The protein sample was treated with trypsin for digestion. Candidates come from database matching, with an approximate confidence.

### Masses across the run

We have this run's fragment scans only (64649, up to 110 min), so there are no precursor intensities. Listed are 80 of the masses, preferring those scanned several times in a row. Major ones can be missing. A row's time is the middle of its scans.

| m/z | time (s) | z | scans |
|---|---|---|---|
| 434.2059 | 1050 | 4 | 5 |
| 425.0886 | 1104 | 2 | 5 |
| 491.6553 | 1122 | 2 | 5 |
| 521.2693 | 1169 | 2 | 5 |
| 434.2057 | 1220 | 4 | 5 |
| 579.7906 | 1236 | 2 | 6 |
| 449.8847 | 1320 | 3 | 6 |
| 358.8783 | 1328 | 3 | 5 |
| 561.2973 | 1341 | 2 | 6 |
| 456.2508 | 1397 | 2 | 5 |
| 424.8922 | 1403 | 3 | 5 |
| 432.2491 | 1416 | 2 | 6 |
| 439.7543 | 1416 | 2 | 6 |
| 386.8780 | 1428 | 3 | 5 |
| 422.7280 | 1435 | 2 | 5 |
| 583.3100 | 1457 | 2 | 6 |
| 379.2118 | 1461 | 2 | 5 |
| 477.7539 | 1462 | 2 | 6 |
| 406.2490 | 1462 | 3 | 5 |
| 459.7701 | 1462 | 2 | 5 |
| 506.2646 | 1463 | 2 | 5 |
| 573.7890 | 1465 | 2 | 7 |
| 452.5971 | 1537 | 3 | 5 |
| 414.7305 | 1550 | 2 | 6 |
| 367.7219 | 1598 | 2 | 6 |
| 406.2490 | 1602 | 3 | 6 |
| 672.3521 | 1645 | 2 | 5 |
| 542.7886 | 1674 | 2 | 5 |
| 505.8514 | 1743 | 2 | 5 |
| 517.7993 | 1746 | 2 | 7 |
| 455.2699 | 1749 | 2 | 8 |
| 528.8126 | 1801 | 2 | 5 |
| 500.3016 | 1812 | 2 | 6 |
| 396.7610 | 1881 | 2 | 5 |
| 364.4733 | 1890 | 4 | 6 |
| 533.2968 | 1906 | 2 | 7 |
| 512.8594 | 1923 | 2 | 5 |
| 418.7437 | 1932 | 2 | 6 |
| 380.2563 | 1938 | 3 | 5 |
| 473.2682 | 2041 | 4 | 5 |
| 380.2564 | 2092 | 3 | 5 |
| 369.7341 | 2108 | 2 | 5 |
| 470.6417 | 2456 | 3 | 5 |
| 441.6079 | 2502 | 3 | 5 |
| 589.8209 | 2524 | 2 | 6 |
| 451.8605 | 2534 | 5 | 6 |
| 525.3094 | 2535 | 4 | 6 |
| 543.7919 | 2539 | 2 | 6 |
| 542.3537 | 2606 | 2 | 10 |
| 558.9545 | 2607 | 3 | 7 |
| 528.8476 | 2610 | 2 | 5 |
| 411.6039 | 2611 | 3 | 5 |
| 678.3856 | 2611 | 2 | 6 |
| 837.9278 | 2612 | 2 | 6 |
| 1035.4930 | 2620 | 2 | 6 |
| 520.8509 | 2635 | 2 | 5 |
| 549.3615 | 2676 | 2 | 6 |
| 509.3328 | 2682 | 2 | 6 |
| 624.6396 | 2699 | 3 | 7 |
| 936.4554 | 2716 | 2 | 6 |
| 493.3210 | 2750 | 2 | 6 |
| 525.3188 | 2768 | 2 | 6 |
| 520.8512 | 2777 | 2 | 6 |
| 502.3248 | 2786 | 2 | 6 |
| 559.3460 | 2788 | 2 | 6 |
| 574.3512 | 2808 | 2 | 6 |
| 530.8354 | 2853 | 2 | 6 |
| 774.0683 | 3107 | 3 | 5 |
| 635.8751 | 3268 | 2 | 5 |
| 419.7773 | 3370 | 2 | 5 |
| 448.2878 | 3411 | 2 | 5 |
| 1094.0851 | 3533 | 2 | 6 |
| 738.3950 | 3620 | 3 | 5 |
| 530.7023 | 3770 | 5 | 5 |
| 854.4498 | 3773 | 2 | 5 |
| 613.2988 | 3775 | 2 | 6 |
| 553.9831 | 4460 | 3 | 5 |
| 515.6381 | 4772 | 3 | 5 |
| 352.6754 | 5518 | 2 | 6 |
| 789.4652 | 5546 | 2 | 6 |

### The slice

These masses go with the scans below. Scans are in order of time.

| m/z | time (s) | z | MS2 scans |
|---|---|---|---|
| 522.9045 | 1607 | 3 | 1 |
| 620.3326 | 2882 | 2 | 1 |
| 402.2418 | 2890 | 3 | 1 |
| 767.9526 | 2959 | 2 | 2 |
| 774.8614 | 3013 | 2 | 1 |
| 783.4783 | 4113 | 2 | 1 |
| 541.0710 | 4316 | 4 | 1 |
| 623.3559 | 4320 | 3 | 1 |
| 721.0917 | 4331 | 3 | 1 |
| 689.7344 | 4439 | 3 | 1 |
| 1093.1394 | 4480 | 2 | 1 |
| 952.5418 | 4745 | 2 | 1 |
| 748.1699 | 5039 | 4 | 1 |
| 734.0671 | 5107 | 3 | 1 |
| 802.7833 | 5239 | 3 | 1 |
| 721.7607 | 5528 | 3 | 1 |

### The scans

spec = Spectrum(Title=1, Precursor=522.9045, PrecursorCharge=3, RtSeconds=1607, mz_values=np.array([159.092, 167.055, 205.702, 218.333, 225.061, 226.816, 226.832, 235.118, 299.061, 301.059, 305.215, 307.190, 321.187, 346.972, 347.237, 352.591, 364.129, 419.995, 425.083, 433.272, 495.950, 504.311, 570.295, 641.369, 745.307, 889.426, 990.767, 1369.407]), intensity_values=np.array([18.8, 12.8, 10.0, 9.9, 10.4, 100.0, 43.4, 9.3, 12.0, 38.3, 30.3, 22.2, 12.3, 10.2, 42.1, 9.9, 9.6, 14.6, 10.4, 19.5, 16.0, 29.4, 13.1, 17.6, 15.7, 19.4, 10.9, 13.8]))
Annotation: none made
Putative peptide: no reliable match

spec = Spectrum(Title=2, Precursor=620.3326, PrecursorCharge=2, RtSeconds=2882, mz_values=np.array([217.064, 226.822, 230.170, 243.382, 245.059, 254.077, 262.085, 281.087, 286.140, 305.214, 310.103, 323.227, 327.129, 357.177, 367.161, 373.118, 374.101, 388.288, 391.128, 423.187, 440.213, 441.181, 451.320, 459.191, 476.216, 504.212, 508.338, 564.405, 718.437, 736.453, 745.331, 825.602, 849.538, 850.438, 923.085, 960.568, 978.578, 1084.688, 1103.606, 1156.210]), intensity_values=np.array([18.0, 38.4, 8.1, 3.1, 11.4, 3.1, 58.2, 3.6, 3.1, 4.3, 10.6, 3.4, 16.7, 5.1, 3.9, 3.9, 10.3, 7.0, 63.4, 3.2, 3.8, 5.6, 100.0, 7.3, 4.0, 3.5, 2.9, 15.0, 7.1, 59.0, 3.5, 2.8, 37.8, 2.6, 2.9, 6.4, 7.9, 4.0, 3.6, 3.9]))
Annotation: 245.059 = b2-NH3, 262.085 = b2, 286.140 = internal LDG, 305.214 = cleaved tag, 327.129 = b3-CH4SO, 357.177 = internal NEL, 373.118 = b3-H2O, 374.101 = b3-NH3, 391.128 = b3, 440.213 = b4-CH4SO, 451.320 = y1, 476.216 = a4, 504.212 = b4, 564.405 = y2, 718.437 = y4-H2O, 736.453 = y4, 849.538 = y5, 960.568 = y6-H2O, 978.578 = y6
Putative peptide: M(+15.99)NELDGIK(+304.21)
Estimated confidence: 0.99

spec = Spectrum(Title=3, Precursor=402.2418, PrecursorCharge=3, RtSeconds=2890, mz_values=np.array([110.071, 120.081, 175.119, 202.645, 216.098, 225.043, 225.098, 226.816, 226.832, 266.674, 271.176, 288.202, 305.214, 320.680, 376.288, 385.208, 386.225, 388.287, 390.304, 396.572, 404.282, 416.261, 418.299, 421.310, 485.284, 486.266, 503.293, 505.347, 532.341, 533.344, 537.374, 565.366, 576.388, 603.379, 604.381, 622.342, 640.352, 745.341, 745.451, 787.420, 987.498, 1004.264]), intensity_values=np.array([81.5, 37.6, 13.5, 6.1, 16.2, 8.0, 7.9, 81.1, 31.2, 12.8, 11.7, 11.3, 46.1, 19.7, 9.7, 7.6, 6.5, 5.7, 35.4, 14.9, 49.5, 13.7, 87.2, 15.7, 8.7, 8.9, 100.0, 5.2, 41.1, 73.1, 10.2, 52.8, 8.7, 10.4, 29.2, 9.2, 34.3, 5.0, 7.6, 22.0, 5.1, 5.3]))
Annotation: 110.071 = imm. H, 120.081 = imm. F, 175.119 = y1, 216.098 = internal SQ, 225.098 = internal HS, 271.176 = y2-NH3, 288.202 = y2, 305.214 = cleaved tag, 320.680 = y5++, 385.208 = y6-H2O++, 386.225 = b4-H2O++, 390.304 = a1, 416.261 = y3, 418.299 = b1, 485.284 = y4-H2O, 486.266 = y4-NH3, 503.293 = y4, 537.374 = a2, 565.366 = b2, 622.342 = y5-H2O, 640.352 = y5, 787.420 = y6
Putative peptide: (+304.21)-IFHSQIR
Estimated confidence: 0.99

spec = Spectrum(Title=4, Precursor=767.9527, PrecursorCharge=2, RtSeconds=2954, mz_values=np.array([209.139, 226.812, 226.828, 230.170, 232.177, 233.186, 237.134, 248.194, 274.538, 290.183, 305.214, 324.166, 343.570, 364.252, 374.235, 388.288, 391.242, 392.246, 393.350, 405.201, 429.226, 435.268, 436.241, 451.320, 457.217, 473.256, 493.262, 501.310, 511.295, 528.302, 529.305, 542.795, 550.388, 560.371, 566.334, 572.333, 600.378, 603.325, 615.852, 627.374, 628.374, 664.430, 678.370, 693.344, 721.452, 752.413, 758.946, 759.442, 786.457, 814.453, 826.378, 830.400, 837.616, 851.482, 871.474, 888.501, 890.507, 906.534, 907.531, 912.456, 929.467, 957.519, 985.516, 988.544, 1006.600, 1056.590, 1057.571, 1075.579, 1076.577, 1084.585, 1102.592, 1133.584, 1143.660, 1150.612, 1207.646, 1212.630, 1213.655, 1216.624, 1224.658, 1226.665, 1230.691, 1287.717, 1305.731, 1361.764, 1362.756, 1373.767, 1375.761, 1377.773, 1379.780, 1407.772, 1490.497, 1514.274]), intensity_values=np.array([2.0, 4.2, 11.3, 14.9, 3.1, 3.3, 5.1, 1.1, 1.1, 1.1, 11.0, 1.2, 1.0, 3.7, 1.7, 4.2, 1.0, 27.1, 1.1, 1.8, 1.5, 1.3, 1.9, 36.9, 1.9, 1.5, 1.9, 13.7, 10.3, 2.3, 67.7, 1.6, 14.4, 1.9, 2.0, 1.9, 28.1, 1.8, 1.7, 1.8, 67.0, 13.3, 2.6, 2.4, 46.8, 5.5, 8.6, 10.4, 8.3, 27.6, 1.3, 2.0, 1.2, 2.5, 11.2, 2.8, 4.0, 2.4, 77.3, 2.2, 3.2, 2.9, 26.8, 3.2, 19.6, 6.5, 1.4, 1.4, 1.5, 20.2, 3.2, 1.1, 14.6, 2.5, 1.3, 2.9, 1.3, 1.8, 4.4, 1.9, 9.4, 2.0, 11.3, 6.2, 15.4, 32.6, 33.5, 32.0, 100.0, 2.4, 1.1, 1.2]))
Annotation: 209.139 = internal HV-CO, 237.134 = internal HV, 305.214 = cleaved tag, 364.252 = a1, 392.246 = b1, 436.241 = b5++, 451.320 = y1, 457.217 = internal VWGN, 493.262 = b6++, 501.310 = a2, 511.295 = b2-H2O, 529.305 = b2, 542.795 = b7++, 550.388 = y2, 572.333 = y7++, 600.378 = a3, 628.374 = b3, 664.430 = y3, 721.452 = y4, 758.946 = parent-H2O++, 759.442 = parent-NH3++, 786.457 = a4, 814.453 = b4, 871.474 = b5, 890.507 = y5-NH3, 907.531 = y5, 957.519 = a6, 985.516 = b6, 1006.600 = y6, 1056.590 = a7, 1084.585 = b7, 1143.660 = y7
Putative peptide: (+304.21)-SHVWGNVK(+304.21)
Estimated confidence: 0.99

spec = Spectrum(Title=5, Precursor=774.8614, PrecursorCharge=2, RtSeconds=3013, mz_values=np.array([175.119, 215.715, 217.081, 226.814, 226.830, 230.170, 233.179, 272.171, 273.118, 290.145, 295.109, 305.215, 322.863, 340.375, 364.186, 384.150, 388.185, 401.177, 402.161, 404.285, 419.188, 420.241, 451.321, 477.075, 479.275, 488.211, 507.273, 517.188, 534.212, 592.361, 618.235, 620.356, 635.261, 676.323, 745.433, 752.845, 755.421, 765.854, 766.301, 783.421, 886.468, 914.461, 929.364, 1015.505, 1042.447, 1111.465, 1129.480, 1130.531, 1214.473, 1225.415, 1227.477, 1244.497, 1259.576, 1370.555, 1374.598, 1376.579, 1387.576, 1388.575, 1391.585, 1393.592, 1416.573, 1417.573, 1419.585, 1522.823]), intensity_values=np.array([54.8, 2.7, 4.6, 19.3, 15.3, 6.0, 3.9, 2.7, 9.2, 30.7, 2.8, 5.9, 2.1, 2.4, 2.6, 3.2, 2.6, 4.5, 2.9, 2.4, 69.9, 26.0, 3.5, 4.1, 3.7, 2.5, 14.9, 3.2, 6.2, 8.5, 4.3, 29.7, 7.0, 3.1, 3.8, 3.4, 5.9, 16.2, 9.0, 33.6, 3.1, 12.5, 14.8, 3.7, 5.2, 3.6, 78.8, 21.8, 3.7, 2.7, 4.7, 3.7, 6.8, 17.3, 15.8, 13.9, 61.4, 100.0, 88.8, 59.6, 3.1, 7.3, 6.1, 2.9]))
Annotation: 175.119 = y1, 217.081 = internal TD, 273.118 = y2-NH3, 290.145 = y2, 295.109 = internal YM, 305.215 = cleaved tag, 364.186 = internal SLY, 401.177 = y3-H2O, 402.161 = y3-NH3, 419.188 = y3, 420.241 = b1, 479.275 = a2, 507.273 = b2, 517.188 = y4-NH3, 534.212 = y4, 592.361 = a3, 618.235 = y5-NH3, 620.356 = b3, 635.261 = y5, 755.421 = a4, 765.854 = parent-H2O++, 766.301 = y6, 783.421 = b4, 886.468 = a5, 914.461 = b5, 929.364 = y7, 1015.505 = b6, 1042.447 = y8, 1111.465 = y9-H2O, 1129.480 = y9, 1130.531 = b7, 1259.576 = b8, 1374.598 = b9
Putative peptide: (+304.21)-DSLYMTDEDR
Estimated confidence: 0.99

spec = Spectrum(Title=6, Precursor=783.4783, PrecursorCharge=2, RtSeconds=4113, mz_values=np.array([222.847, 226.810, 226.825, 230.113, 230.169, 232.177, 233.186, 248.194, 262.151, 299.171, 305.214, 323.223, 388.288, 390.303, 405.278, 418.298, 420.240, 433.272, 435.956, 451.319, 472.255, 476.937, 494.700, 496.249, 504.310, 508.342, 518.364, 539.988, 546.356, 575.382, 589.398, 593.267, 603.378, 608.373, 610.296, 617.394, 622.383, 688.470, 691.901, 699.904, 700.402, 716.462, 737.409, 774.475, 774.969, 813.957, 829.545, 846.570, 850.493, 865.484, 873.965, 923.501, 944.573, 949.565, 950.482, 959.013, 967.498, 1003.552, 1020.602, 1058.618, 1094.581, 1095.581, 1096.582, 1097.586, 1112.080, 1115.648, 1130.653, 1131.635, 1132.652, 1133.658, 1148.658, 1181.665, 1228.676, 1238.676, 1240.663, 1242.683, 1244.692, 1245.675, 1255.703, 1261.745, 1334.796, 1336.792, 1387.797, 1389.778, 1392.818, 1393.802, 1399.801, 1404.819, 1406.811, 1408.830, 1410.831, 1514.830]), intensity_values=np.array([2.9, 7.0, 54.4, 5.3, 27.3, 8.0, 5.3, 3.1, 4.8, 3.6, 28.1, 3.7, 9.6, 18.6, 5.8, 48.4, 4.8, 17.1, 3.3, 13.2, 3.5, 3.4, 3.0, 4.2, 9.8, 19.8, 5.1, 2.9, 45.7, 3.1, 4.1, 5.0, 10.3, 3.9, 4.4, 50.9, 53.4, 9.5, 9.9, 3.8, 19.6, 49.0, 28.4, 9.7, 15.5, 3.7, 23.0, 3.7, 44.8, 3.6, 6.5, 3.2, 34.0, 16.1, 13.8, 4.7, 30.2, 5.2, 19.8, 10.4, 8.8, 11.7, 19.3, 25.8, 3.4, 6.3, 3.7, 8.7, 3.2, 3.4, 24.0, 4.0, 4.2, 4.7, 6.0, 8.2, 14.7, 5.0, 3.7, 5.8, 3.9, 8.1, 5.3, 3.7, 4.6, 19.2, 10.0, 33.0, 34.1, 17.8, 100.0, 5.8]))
Annotation: 299.171 = internal QAV, 305.214 = cleaved tag, 390.303 = a1, 418.298 = b1, 451.319 = y1, 508.342 = y2, 518.364 = a2, 546.356 = b2, 589.398 = a3, 617.394 = b3, 622.383 = y3, 688.470 = a4, 716.462 = b4, 737.409 = y4, 774.475 = parent-H2O++, 774.969 = parent-NH3++, 829.545 = b5, 850.493 = y5, 944.573 = b6, 949.565 = y6, 1020.602 = y7, 1058.618 = b7, 1130.653 = y8-H2O, 1131.635 = y8-NH3, 1148.658 = y8
Putative peptide: (+304.21)-LQAVLDNGK(+304.21)
Estimated confidence: 0.99
Probably co-isolated: (+304.21)-QAVTMDK(+304.21)PFLNAYSR/3 at m/z 783.77, with 262.151 = y2, 496.249 = y4, 504.310 = b2, 603.378 = b3, 610.296 = y5, 967.498 = y8, 1399.801 = y9, 1514.830 = y10

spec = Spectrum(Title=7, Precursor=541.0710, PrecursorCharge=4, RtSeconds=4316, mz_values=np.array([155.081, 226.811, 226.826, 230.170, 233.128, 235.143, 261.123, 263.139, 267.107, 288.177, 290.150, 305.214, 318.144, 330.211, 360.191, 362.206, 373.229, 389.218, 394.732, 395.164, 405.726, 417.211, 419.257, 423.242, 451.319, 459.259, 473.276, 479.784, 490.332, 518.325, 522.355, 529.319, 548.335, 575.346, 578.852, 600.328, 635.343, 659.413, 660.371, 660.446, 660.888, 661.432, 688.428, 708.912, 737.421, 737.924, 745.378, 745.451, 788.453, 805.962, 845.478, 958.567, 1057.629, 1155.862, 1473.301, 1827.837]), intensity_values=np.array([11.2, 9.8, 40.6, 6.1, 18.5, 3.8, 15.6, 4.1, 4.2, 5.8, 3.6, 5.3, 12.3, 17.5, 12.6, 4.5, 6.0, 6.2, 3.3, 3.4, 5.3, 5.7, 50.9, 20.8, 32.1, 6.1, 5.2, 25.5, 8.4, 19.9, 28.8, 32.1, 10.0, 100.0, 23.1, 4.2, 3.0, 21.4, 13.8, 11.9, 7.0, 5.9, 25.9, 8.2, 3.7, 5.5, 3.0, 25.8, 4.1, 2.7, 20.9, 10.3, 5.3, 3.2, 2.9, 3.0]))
Annotation: 155.081 = internal GP, 233.128 = internal PY-CO, 235.143 = internal YV-CO, 261.123 = internal PY, 263.139 = internal YV, 267.107 = internal EH, 305.214 = cleaved tag, 318.144 = internal GPY, 330.211 = y3++, 360.191 = internal PYV, 362.206 = internal YVV, 394.732 = y4++, 395.164 = internal GEHA, 417.211 = internal GPYV, 419.257 = b1, 423.242 = y5++, 451.319 = y1, 459.259 = internal PYVV, 479.784 = y6++, 490.332 = a2, 518.325 = b2, 522.355 = y2, 529.319 = y7++, 575.346 = b3, 578.852 = y8++, 659.413 = y3, 688.428 = b4, 708.912 = y10++, 737.421 = y11++, 737.924 = y11++ isotope, 745.451 = b5, 788.453 = y4, 845.478 = y5, 958.567 = y6, 1057.629 = y7
Putative peptide: (+304.21)-NVGLGPYVVIGEHAK(+304.21)
Estimated confidence: 0.99

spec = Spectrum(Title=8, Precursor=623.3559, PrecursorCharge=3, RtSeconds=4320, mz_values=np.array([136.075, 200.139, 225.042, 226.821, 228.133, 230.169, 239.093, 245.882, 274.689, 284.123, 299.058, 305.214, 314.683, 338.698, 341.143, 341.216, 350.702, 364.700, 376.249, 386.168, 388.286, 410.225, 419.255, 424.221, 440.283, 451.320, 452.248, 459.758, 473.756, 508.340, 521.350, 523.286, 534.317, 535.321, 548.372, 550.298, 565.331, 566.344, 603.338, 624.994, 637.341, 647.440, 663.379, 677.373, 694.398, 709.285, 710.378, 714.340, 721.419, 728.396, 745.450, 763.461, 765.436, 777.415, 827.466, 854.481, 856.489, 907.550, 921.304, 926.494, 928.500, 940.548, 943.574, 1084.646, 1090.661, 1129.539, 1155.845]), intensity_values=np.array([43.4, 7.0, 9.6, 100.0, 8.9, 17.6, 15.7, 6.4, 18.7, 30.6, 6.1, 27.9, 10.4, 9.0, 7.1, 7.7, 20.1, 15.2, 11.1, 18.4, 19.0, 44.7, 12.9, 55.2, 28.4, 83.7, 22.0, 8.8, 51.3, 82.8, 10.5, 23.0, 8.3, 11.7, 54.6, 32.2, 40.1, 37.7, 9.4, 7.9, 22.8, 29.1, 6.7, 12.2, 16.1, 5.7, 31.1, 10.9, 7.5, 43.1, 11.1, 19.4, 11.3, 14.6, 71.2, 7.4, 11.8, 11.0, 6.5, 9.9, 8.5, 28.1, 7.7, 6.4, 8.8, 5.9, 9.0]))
Annotation: 136.075 = imm. Y, 305.214 = cleaved tag, 338.698 = y3-H2O++, 451.320 = y1, 452.248 = b1, 565.331 = b2, 566.344 = y2, 677.373 = y3-NH3, 694.398 = y3, 710.378 = b3-H2O, 728.396 = b3, 763.461 = b4-CH4SO, 765.436 = y4, 827.466 = b4, 928.500 = y5, 940.548 = b5
Putative peptide: (+304.21)-M(+15.99)LYVIYAQDK(+304.21)
Estimated confidence: 0.99

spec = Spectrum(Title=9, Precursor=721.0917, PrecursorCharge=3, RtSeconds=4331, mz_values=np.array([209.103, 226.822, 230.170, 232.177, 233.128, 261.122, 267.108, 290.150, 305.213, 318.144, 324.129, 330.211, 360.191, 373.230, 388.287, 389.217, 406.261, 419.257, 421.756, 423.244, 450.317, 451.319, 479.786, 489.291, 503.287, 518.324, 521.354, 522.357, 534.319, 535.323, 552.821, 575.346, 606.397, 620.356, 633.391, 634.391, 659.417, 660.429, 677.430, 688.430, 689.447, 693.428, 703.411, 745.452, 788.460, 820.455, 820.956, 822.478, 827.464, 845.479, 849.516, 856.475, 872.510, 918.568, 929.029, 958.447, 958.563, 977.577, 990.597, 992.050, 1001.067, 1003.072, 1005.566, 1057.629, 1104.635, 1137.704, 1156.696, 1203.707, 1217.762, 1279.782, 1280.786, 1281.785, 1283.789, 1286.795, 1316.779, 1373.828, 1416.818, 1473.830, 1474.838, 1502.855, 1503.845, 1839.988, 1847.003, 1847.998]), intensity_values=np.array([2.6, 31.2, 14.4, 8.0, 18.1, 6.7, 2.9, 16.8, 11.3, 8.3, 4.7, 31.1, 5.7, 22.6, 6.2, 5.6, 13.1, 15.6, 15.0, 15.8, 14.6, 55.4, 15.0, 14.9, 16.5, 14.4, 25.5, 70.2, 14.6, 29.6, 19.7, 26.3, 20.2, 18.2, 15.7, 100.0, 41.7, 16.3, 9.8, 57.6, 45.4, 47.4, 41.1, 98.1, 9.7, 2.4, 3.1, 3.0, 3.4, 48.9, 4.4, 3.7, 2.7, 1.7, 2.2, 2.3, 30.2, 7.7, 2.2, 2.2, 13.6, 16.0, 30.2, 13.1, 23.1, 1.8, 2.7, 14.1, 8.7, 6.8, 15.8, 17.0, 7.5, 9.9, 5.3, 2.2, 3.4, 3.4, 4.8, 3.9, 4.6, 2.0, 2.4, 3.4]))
Same neutral mass as scan 7, at another charge and at about the same time. Recurring here: scan 7's y3, y3++, y4, y5, y5++, y6, y6++ and y7.
Annotation: 209.103 = internal HA, 233.128 = internal PY-CO, 261.122 = internal PY, 267.108 = internal EH, 305.213 = cleaved tag, 318.144 = internal GPY, 324.129 = internal GEH, 330.211 = y3++, 360.191 = internal PYV, 419.257 = b1, 423.244 = y5++, 451.319 = y1, 479.786 = y6++, 518.324 = b2, 522.357 = y2, 575.346 = b3, 659.417 = y3, 688.430 = b4, 745.452 = b5, 788.460 = y4, 820.455 = b13++, 820.956 = b13++ isotope, 822.478 = y13++, 827.464 = y5-H2O, 845.479 = y5, 958.563 = y6, 977.577 = a7, 1005.566 = b7, 1057.629 = y7, 1104.635 = b8, 1156.696 = y8, 1203.707 = b9, 1316.779 = b10, 1416.818 = y10, 1473.830 = y11, 1474.838 = y11 isotope, 1502.855 = b12
Putative peptide: (+304.21)-NVGLGPYVVIGEHAK(+304.21)
Estimated confidence: 0.99

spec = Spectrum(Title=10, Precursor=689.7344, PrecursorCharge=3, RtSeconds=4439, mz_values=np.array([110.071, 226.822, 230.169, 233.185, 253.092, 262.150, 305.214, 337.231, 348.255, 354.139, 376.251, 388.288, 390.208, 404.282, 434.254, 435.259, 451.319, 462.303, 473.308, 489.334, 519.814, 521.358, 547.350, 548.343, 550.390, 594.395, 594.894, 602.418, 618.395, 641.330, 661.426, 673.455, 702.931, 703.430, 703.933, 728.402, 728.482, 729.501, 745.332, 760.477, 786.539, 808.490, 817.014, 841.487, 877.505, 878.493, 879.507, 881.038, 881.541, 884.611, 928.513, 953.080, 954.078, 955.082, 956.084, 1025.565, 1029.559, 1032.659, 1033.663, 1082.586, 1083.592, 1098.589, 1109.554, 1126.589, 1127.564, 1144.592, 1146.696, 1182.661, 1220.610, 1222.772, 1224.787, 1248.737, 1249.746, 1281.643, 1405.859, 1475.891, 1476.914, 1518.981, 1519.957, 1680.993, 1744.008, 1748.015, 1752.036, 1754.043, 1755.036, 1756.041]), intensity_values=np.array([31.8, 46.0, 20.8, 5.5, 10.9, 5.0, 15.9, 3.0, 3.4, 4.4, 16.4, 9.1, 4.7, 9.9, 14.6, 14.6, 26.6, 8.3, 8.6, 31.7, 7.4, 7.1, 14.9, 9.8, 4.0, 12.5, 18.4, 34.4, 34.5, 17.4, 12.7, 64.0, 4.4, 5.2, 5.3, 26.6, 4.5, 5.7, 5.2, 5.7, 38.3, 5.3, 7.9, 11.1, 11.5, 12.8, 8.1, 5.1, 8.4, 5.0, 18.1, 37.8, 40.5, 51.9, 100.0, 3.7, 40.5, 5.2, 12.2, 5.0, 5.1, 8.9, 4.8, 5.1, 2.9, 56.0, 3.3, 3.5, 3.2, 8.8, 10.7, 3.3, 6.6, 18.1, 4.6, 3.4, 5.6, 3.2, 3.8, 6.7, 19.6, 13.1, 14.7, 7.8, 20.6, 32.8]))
Annotation: 110.071 = imm. H, 305.214 = cleaved tag, 348.255 = a1, 354.139 = internal HN(+0.98)T, 376.251 = b1, 390.208 = y4, 462.303 = b6++, 489.334 = b2, 519.814 = b7++, 602.418 = b3, 641.330 = y13++, 673.455 = b4, 728.402 = y8, 786.539 = b5, 841.487 = y9, 928.513 = y10, 1029.559 = y11, 1126.589 = y12-H2O, 1127.564 = y12-NH3, 1144.592 = y12, 1281.643 = y13
Putative peptide: (+304.21)-AIIAIHN(+0.98)TSLGPALGGTR
Estimated confidence: 0.99

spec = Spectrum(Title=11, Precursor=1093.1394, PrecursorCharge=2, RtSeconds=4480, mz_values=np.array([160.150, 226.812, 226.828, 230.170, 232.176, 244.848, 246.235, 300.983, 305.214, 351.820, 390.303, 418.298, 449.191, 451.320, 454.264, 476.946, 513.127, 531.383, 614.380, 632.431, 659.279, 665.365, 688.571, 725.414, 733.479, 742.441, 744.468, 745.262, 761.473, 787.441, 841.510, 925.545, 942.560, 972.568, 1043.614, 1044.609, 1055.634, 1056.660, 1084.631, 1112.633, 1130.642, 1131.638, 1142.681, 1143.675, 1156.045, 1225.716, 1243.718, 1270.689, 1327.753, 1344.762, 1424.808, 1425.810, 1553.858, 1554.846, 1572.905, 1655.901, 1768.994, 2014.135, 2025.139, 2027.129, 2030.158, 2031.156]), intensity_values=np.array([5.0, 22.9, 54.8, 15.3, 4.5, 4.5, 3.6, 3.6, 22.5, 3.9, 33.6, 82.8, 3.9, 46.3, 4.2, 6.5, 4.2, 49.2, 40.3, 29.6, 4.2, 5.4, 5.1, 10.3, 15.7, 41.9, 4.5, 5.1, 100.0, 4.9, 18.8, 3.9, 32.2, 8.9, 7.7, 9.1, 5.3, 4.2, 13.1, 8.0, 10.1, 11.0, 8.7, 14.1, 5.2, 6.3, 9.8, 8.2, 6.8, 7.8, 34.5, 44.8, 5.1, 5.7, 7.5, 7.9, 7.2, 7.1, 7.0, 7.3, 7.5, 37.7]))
Annotation: 305.214 = cleaved tag, 390.303 = a1, 418.298 = b1, 451.320 = y1, 531.383 = b2, 614.380 = y2, 632.431 = b3, 725.414 = y3-NH3, 733.479 = a4, 742.441 = y3, 761.473 = b4, 841.510 = y4, 942.560 = y5, 972.568 = b6, 1043.614 = b7, 1044.609 = b7 isotope, 1055.634 = y6, 1084.631 = parent-NH3++, 1112.633 = b8-H2O, 1130.642 = b8, 1131.638 = b8 isotope, 1142.681 = y7, 1225.716 = b9-H2O, 1243.718 = b9, 1327.753 = y9, 1344.762 = b10, 1424.808 = y10, 1425.810 = y10 isotope, 1553.858 = y11
Putative peptide: (+304.21)-ILTEPNASITVQYK(+304.21)
Estimated confidence: 0.99

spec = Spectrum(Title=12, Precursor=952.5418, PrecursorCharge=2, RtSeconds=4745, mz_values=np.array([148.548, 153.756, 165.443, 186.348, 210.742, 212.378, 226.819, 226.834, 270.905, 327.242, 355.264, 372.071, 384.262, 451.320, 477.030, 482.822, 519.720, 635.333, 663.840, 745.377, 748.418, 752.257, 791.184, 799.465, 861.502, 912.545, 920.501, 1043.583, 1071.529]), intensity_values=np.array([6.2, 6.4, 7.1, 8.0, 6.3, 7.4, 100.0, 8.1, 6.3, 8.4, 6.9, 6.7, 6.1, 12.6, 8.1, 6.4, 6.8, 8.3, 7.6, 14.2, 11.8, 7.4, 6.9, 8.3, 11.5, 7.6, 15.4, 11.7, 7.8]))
Annotation: 451.320 = y1, 635.333 = b3, 748.418 = b4, 799.465 = y4, 861.502 = b5, 912.545 = y5, 1043.583 = y6
Putative peptide: (+304.21)-NSELLMLGQYK(+304.21)
Estimated confidence: 0.99

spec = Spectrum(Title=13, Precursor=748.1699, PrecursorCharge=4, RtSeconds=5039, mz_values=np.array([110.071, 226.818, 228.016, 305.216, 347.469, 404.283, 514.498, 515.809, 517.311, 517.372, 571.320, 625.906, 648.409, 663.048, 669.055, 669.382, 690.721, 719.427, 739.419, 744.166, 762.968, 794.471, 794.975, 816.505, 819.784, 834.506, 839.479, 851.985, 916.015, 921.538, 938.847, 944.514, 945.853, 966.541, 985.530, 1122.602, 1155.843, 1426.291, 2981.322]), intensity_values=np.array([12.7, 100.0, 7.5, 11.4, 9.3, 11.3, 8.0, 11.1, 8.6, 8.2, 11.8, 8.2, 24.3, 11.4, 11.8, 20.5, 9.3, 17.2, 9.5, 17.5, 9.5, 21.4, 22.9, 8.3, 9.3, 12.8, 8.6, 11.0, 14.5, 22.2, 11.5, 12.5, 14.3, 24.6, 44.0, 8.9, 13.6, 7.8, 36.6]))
Annotation: 110.071 = imm. H, 305.216 = cleaved tag, 404.283 = b1, 517.311 = y5, 517.372 = b2, 571.320 = b8-H2O++, 648.409 = b3, 669.055 = b13+++, 794.471 = y12++, 794.975 = y12++ isotope, 816.505 = b5-H2O, 834.506 = b5, 851.985 = y13++, 916.015 = y14++, 921.538 = b6, 966.541 = y15++, 985.530 = y9
Putative peptide: (+304.21)-VLMVSSHTQDGLK(+304.21)PLEEALTGR
Estimated confidence: 0.99

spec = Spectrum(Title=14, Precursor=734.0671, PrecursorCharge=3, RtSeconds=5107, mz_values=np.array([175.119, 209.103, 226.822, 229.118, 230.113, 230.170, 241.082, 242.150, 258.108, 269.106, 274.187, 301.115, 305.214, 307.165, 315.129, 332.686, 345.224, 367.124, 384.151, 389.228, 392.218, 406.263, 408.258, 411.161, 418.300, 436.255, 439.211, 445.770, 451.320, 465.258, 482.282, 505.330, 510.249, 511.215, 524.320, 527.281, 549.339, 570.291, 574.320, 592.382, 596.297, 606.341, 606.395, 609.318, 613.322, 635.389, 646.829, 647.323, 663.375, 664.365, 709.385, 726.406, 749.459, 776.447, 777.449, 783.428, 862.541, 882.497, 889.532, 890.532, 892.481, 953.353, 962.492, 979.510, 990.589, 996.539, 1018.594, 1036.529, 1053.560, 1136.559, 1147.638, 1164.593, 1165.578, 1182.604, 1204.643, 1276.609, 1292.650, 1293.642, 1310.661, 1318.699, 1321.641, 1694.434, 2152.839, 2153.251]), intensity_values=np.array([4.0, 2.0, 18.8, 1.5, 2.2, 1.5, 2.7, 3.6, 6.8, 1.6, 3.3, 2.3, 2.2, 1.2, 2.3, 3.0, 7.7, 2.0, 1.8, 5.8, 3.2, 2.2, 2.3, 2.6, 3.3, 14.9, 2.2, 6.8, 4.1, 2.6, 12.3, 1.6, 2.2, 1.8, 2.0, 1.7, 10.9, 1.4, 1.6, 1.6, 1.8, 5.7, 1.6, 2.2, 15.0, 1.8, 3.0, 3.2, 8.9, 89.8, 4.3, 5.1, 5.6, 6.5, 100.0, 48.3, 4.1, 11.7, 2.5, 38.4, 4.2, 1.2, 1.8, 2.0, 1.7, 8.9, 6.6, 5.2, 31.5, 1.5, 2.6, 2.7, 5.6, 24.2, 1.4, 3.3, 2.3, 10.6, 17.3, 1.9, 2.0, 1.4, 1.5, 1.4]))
Annotation: 175.119 = y1, 209.103 = internal HA, 229.118 = internal ID, 230.113 = internal QE-CO, 242.150 = internal IQ, 258.108 = internal QE, 269.106 = internal MH, 274.187 = y2, 301.115 = internal EGN, 305.214 = cleaved tag, 307.165 = y5++, 315.129 = internal QEG, 345.224 = y3, 392.218 = y7++, 408.258 = a1, 436.255 = b1, 439.211 = internal GLMH, 465.258 = y4-NH3, 482.282 = y4, 527.281 = y10++, 549.339 = b2, 596.297 = y5-NH3, 613.322 = y5, 646.829 = y12-H2O++, 647.323 = y12-NH3++, 664.365 = b3, 709.385 = y6-NH3, 726.406 = y6, 749.459 = a4, 777.449 = b4, 783.428 = y7, 862.541 = a5, 882.497 = y8, 890.532 = b5, 979.510 = y9-NH3, 990.589 = a6, 996.539 = y9, 1018.594 = b6, 1036.529 = y10-NH3, 1053.560 = y10, 1147.638 = b7, 1164.593 = y11-H2O, 1165.578 = y11-NH3, 1182.604 = y11, 1292.650 = y12-H2O, 1293.642 = y12-NH3, 1310.661 = y12, 1318.699 = b9
Putative peptide: (+304.21)-MIDLIQEGNVGLMHAVR
Estimated confidence: 0.99

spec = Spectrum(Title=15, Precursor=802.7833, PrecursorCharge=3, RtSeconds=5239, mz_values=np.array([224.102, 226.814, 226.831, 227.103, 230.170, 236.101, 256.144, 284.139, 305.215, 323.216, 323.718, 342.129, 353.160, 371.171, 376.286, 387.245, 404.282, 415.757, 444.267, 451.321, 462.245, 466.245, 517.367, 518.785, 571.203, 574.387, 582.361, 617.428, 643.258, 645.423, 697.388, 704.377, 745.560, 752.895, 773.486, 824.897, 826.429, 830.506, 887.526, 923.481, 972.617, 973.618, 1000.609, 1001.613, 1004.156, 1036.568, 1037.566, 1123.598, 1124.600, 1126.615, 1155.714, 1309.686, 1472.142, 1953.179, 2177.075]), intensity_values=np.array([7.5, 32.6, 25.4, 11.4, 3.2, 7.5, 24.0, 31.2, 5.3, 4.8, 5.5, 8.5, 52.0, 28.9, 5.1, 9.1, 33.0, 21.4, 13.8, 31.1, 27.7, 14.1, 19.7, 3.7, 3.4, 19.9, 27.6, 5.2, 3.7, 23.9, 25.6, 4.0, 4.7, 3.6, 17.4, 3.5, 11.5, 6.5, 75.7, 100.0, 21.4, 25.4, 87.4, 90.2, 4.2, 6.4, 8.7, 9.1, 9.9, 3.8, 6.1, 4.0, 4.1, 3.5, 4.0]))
Annotation: 227.103 = internal PE, 256.144 = internal PW-CO, 284.139 = internal PW, 305.215 = cleaved tag, 342.129 = internal PED, 353.160 = internal PWS-H2O, 371.171 = internal PWS, 376.286 = a1, 404.282 = b1, 451.321 = y1, 462.245 = y5++, 517.367 = b2, 518.785 = y6++, 574.387 = b3, 582.361 = y2, 617.428 = a4, 645.423 = b4, 697.388 = y3, 773.486 = b5, 826.429 = y4, 830.506 = b6, 887.526 = b7, 923.481 = y5, 972.617 = a8, 973.618 = a8 isotope, 1000.609 = b8, 1001.613 = b8 isotope, 1036.568 = y6, 1123.598 = y7, 1124.600 = y7 isotope, 1309.686 = y8
Putative peptide: (+304.21)-VIGAQGGLPWSLPEDMK(+304.21)
Estimated confidence: 0.99

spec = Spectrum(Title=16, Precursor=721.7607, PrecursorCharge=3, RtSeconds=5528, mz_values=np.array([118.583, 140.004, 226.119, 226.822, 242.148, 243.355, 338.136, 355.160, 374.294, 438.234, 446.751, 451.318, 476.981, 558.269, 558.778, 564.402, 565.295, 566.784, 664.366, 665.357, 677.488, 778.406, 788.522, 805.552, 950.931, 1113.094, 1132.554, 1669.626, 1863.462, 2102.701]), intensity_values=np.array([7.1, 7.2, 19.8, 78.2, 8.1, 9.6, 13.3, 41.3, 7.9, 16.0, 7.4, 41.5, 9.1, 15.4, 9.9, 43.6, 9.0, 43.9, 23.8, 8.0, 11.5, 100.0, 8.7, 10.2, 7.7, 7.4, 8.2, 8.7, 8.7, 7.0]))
Annotation: 226.119 = internal PQ, 242.148 = internal IQ, 355.160 = internal PQE, 451.318 = y1, 564.402 = y2, 565.295 = b2, 664.366 = b3, 677.488 = y3, 778.406 = b4, 788.522 = y4-NH3, 805.552 = y4, 1132.554 = b7
Putative peptide: (+304.21)-MEVNPQELIQILK(+304.21)
Estimated confidence: 0.99

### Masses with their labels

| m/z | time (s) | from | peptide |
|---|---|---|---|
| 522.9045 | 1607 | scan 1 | unknown |
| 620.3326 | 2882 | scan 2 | M(+15.99)NELDGIK(+304.21) |
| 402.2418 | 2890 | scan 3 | (+304.21)-IFHSQIR |
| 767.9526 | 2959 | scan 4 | (+304.21)-SHVWGNVK(+304.21) |
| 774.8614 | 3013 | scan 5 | (+304.21)-DSLYMTDEDR |
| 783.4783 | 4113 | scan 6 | (+304.21)-LQAVLDNGK(+304.21) |
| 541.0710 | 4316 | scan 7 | (+304.21)-NVGLGPYVVIGEHAK(+304.21) |
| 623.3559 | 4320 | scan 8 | (+304.21)-M(+15.99)LYVIYAQDK(+304.21) |
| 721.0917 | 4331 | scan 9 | (+304.21)-NVGLGPYVVIGEHAK(+304.21) |
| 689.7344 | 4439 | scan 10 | (+304.21)-AIIAIHN(+0.98)TSLGPALGGTR |
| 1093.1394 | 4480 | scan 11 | (+304.21)-ILTEPNASITVQYK(+304.21) |
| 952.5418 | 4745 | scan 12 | (+304.21)-NSELLMLGQYK(+304.21) |
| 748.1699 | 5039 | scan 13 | (+304.21)-VLMVSSHTQDGLK(+304.21)PLEEALTGR |
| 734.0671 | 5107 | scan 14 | (+304.21)-MIDLIQEGNVGLMHAVR |
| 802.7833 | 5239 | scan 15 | (+304.21)-VIGAQGGLPWSLPEDMK(+304.21) |
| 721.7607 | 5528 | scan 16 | (+304.21)-MEVNPQELIQILK(+304.21) |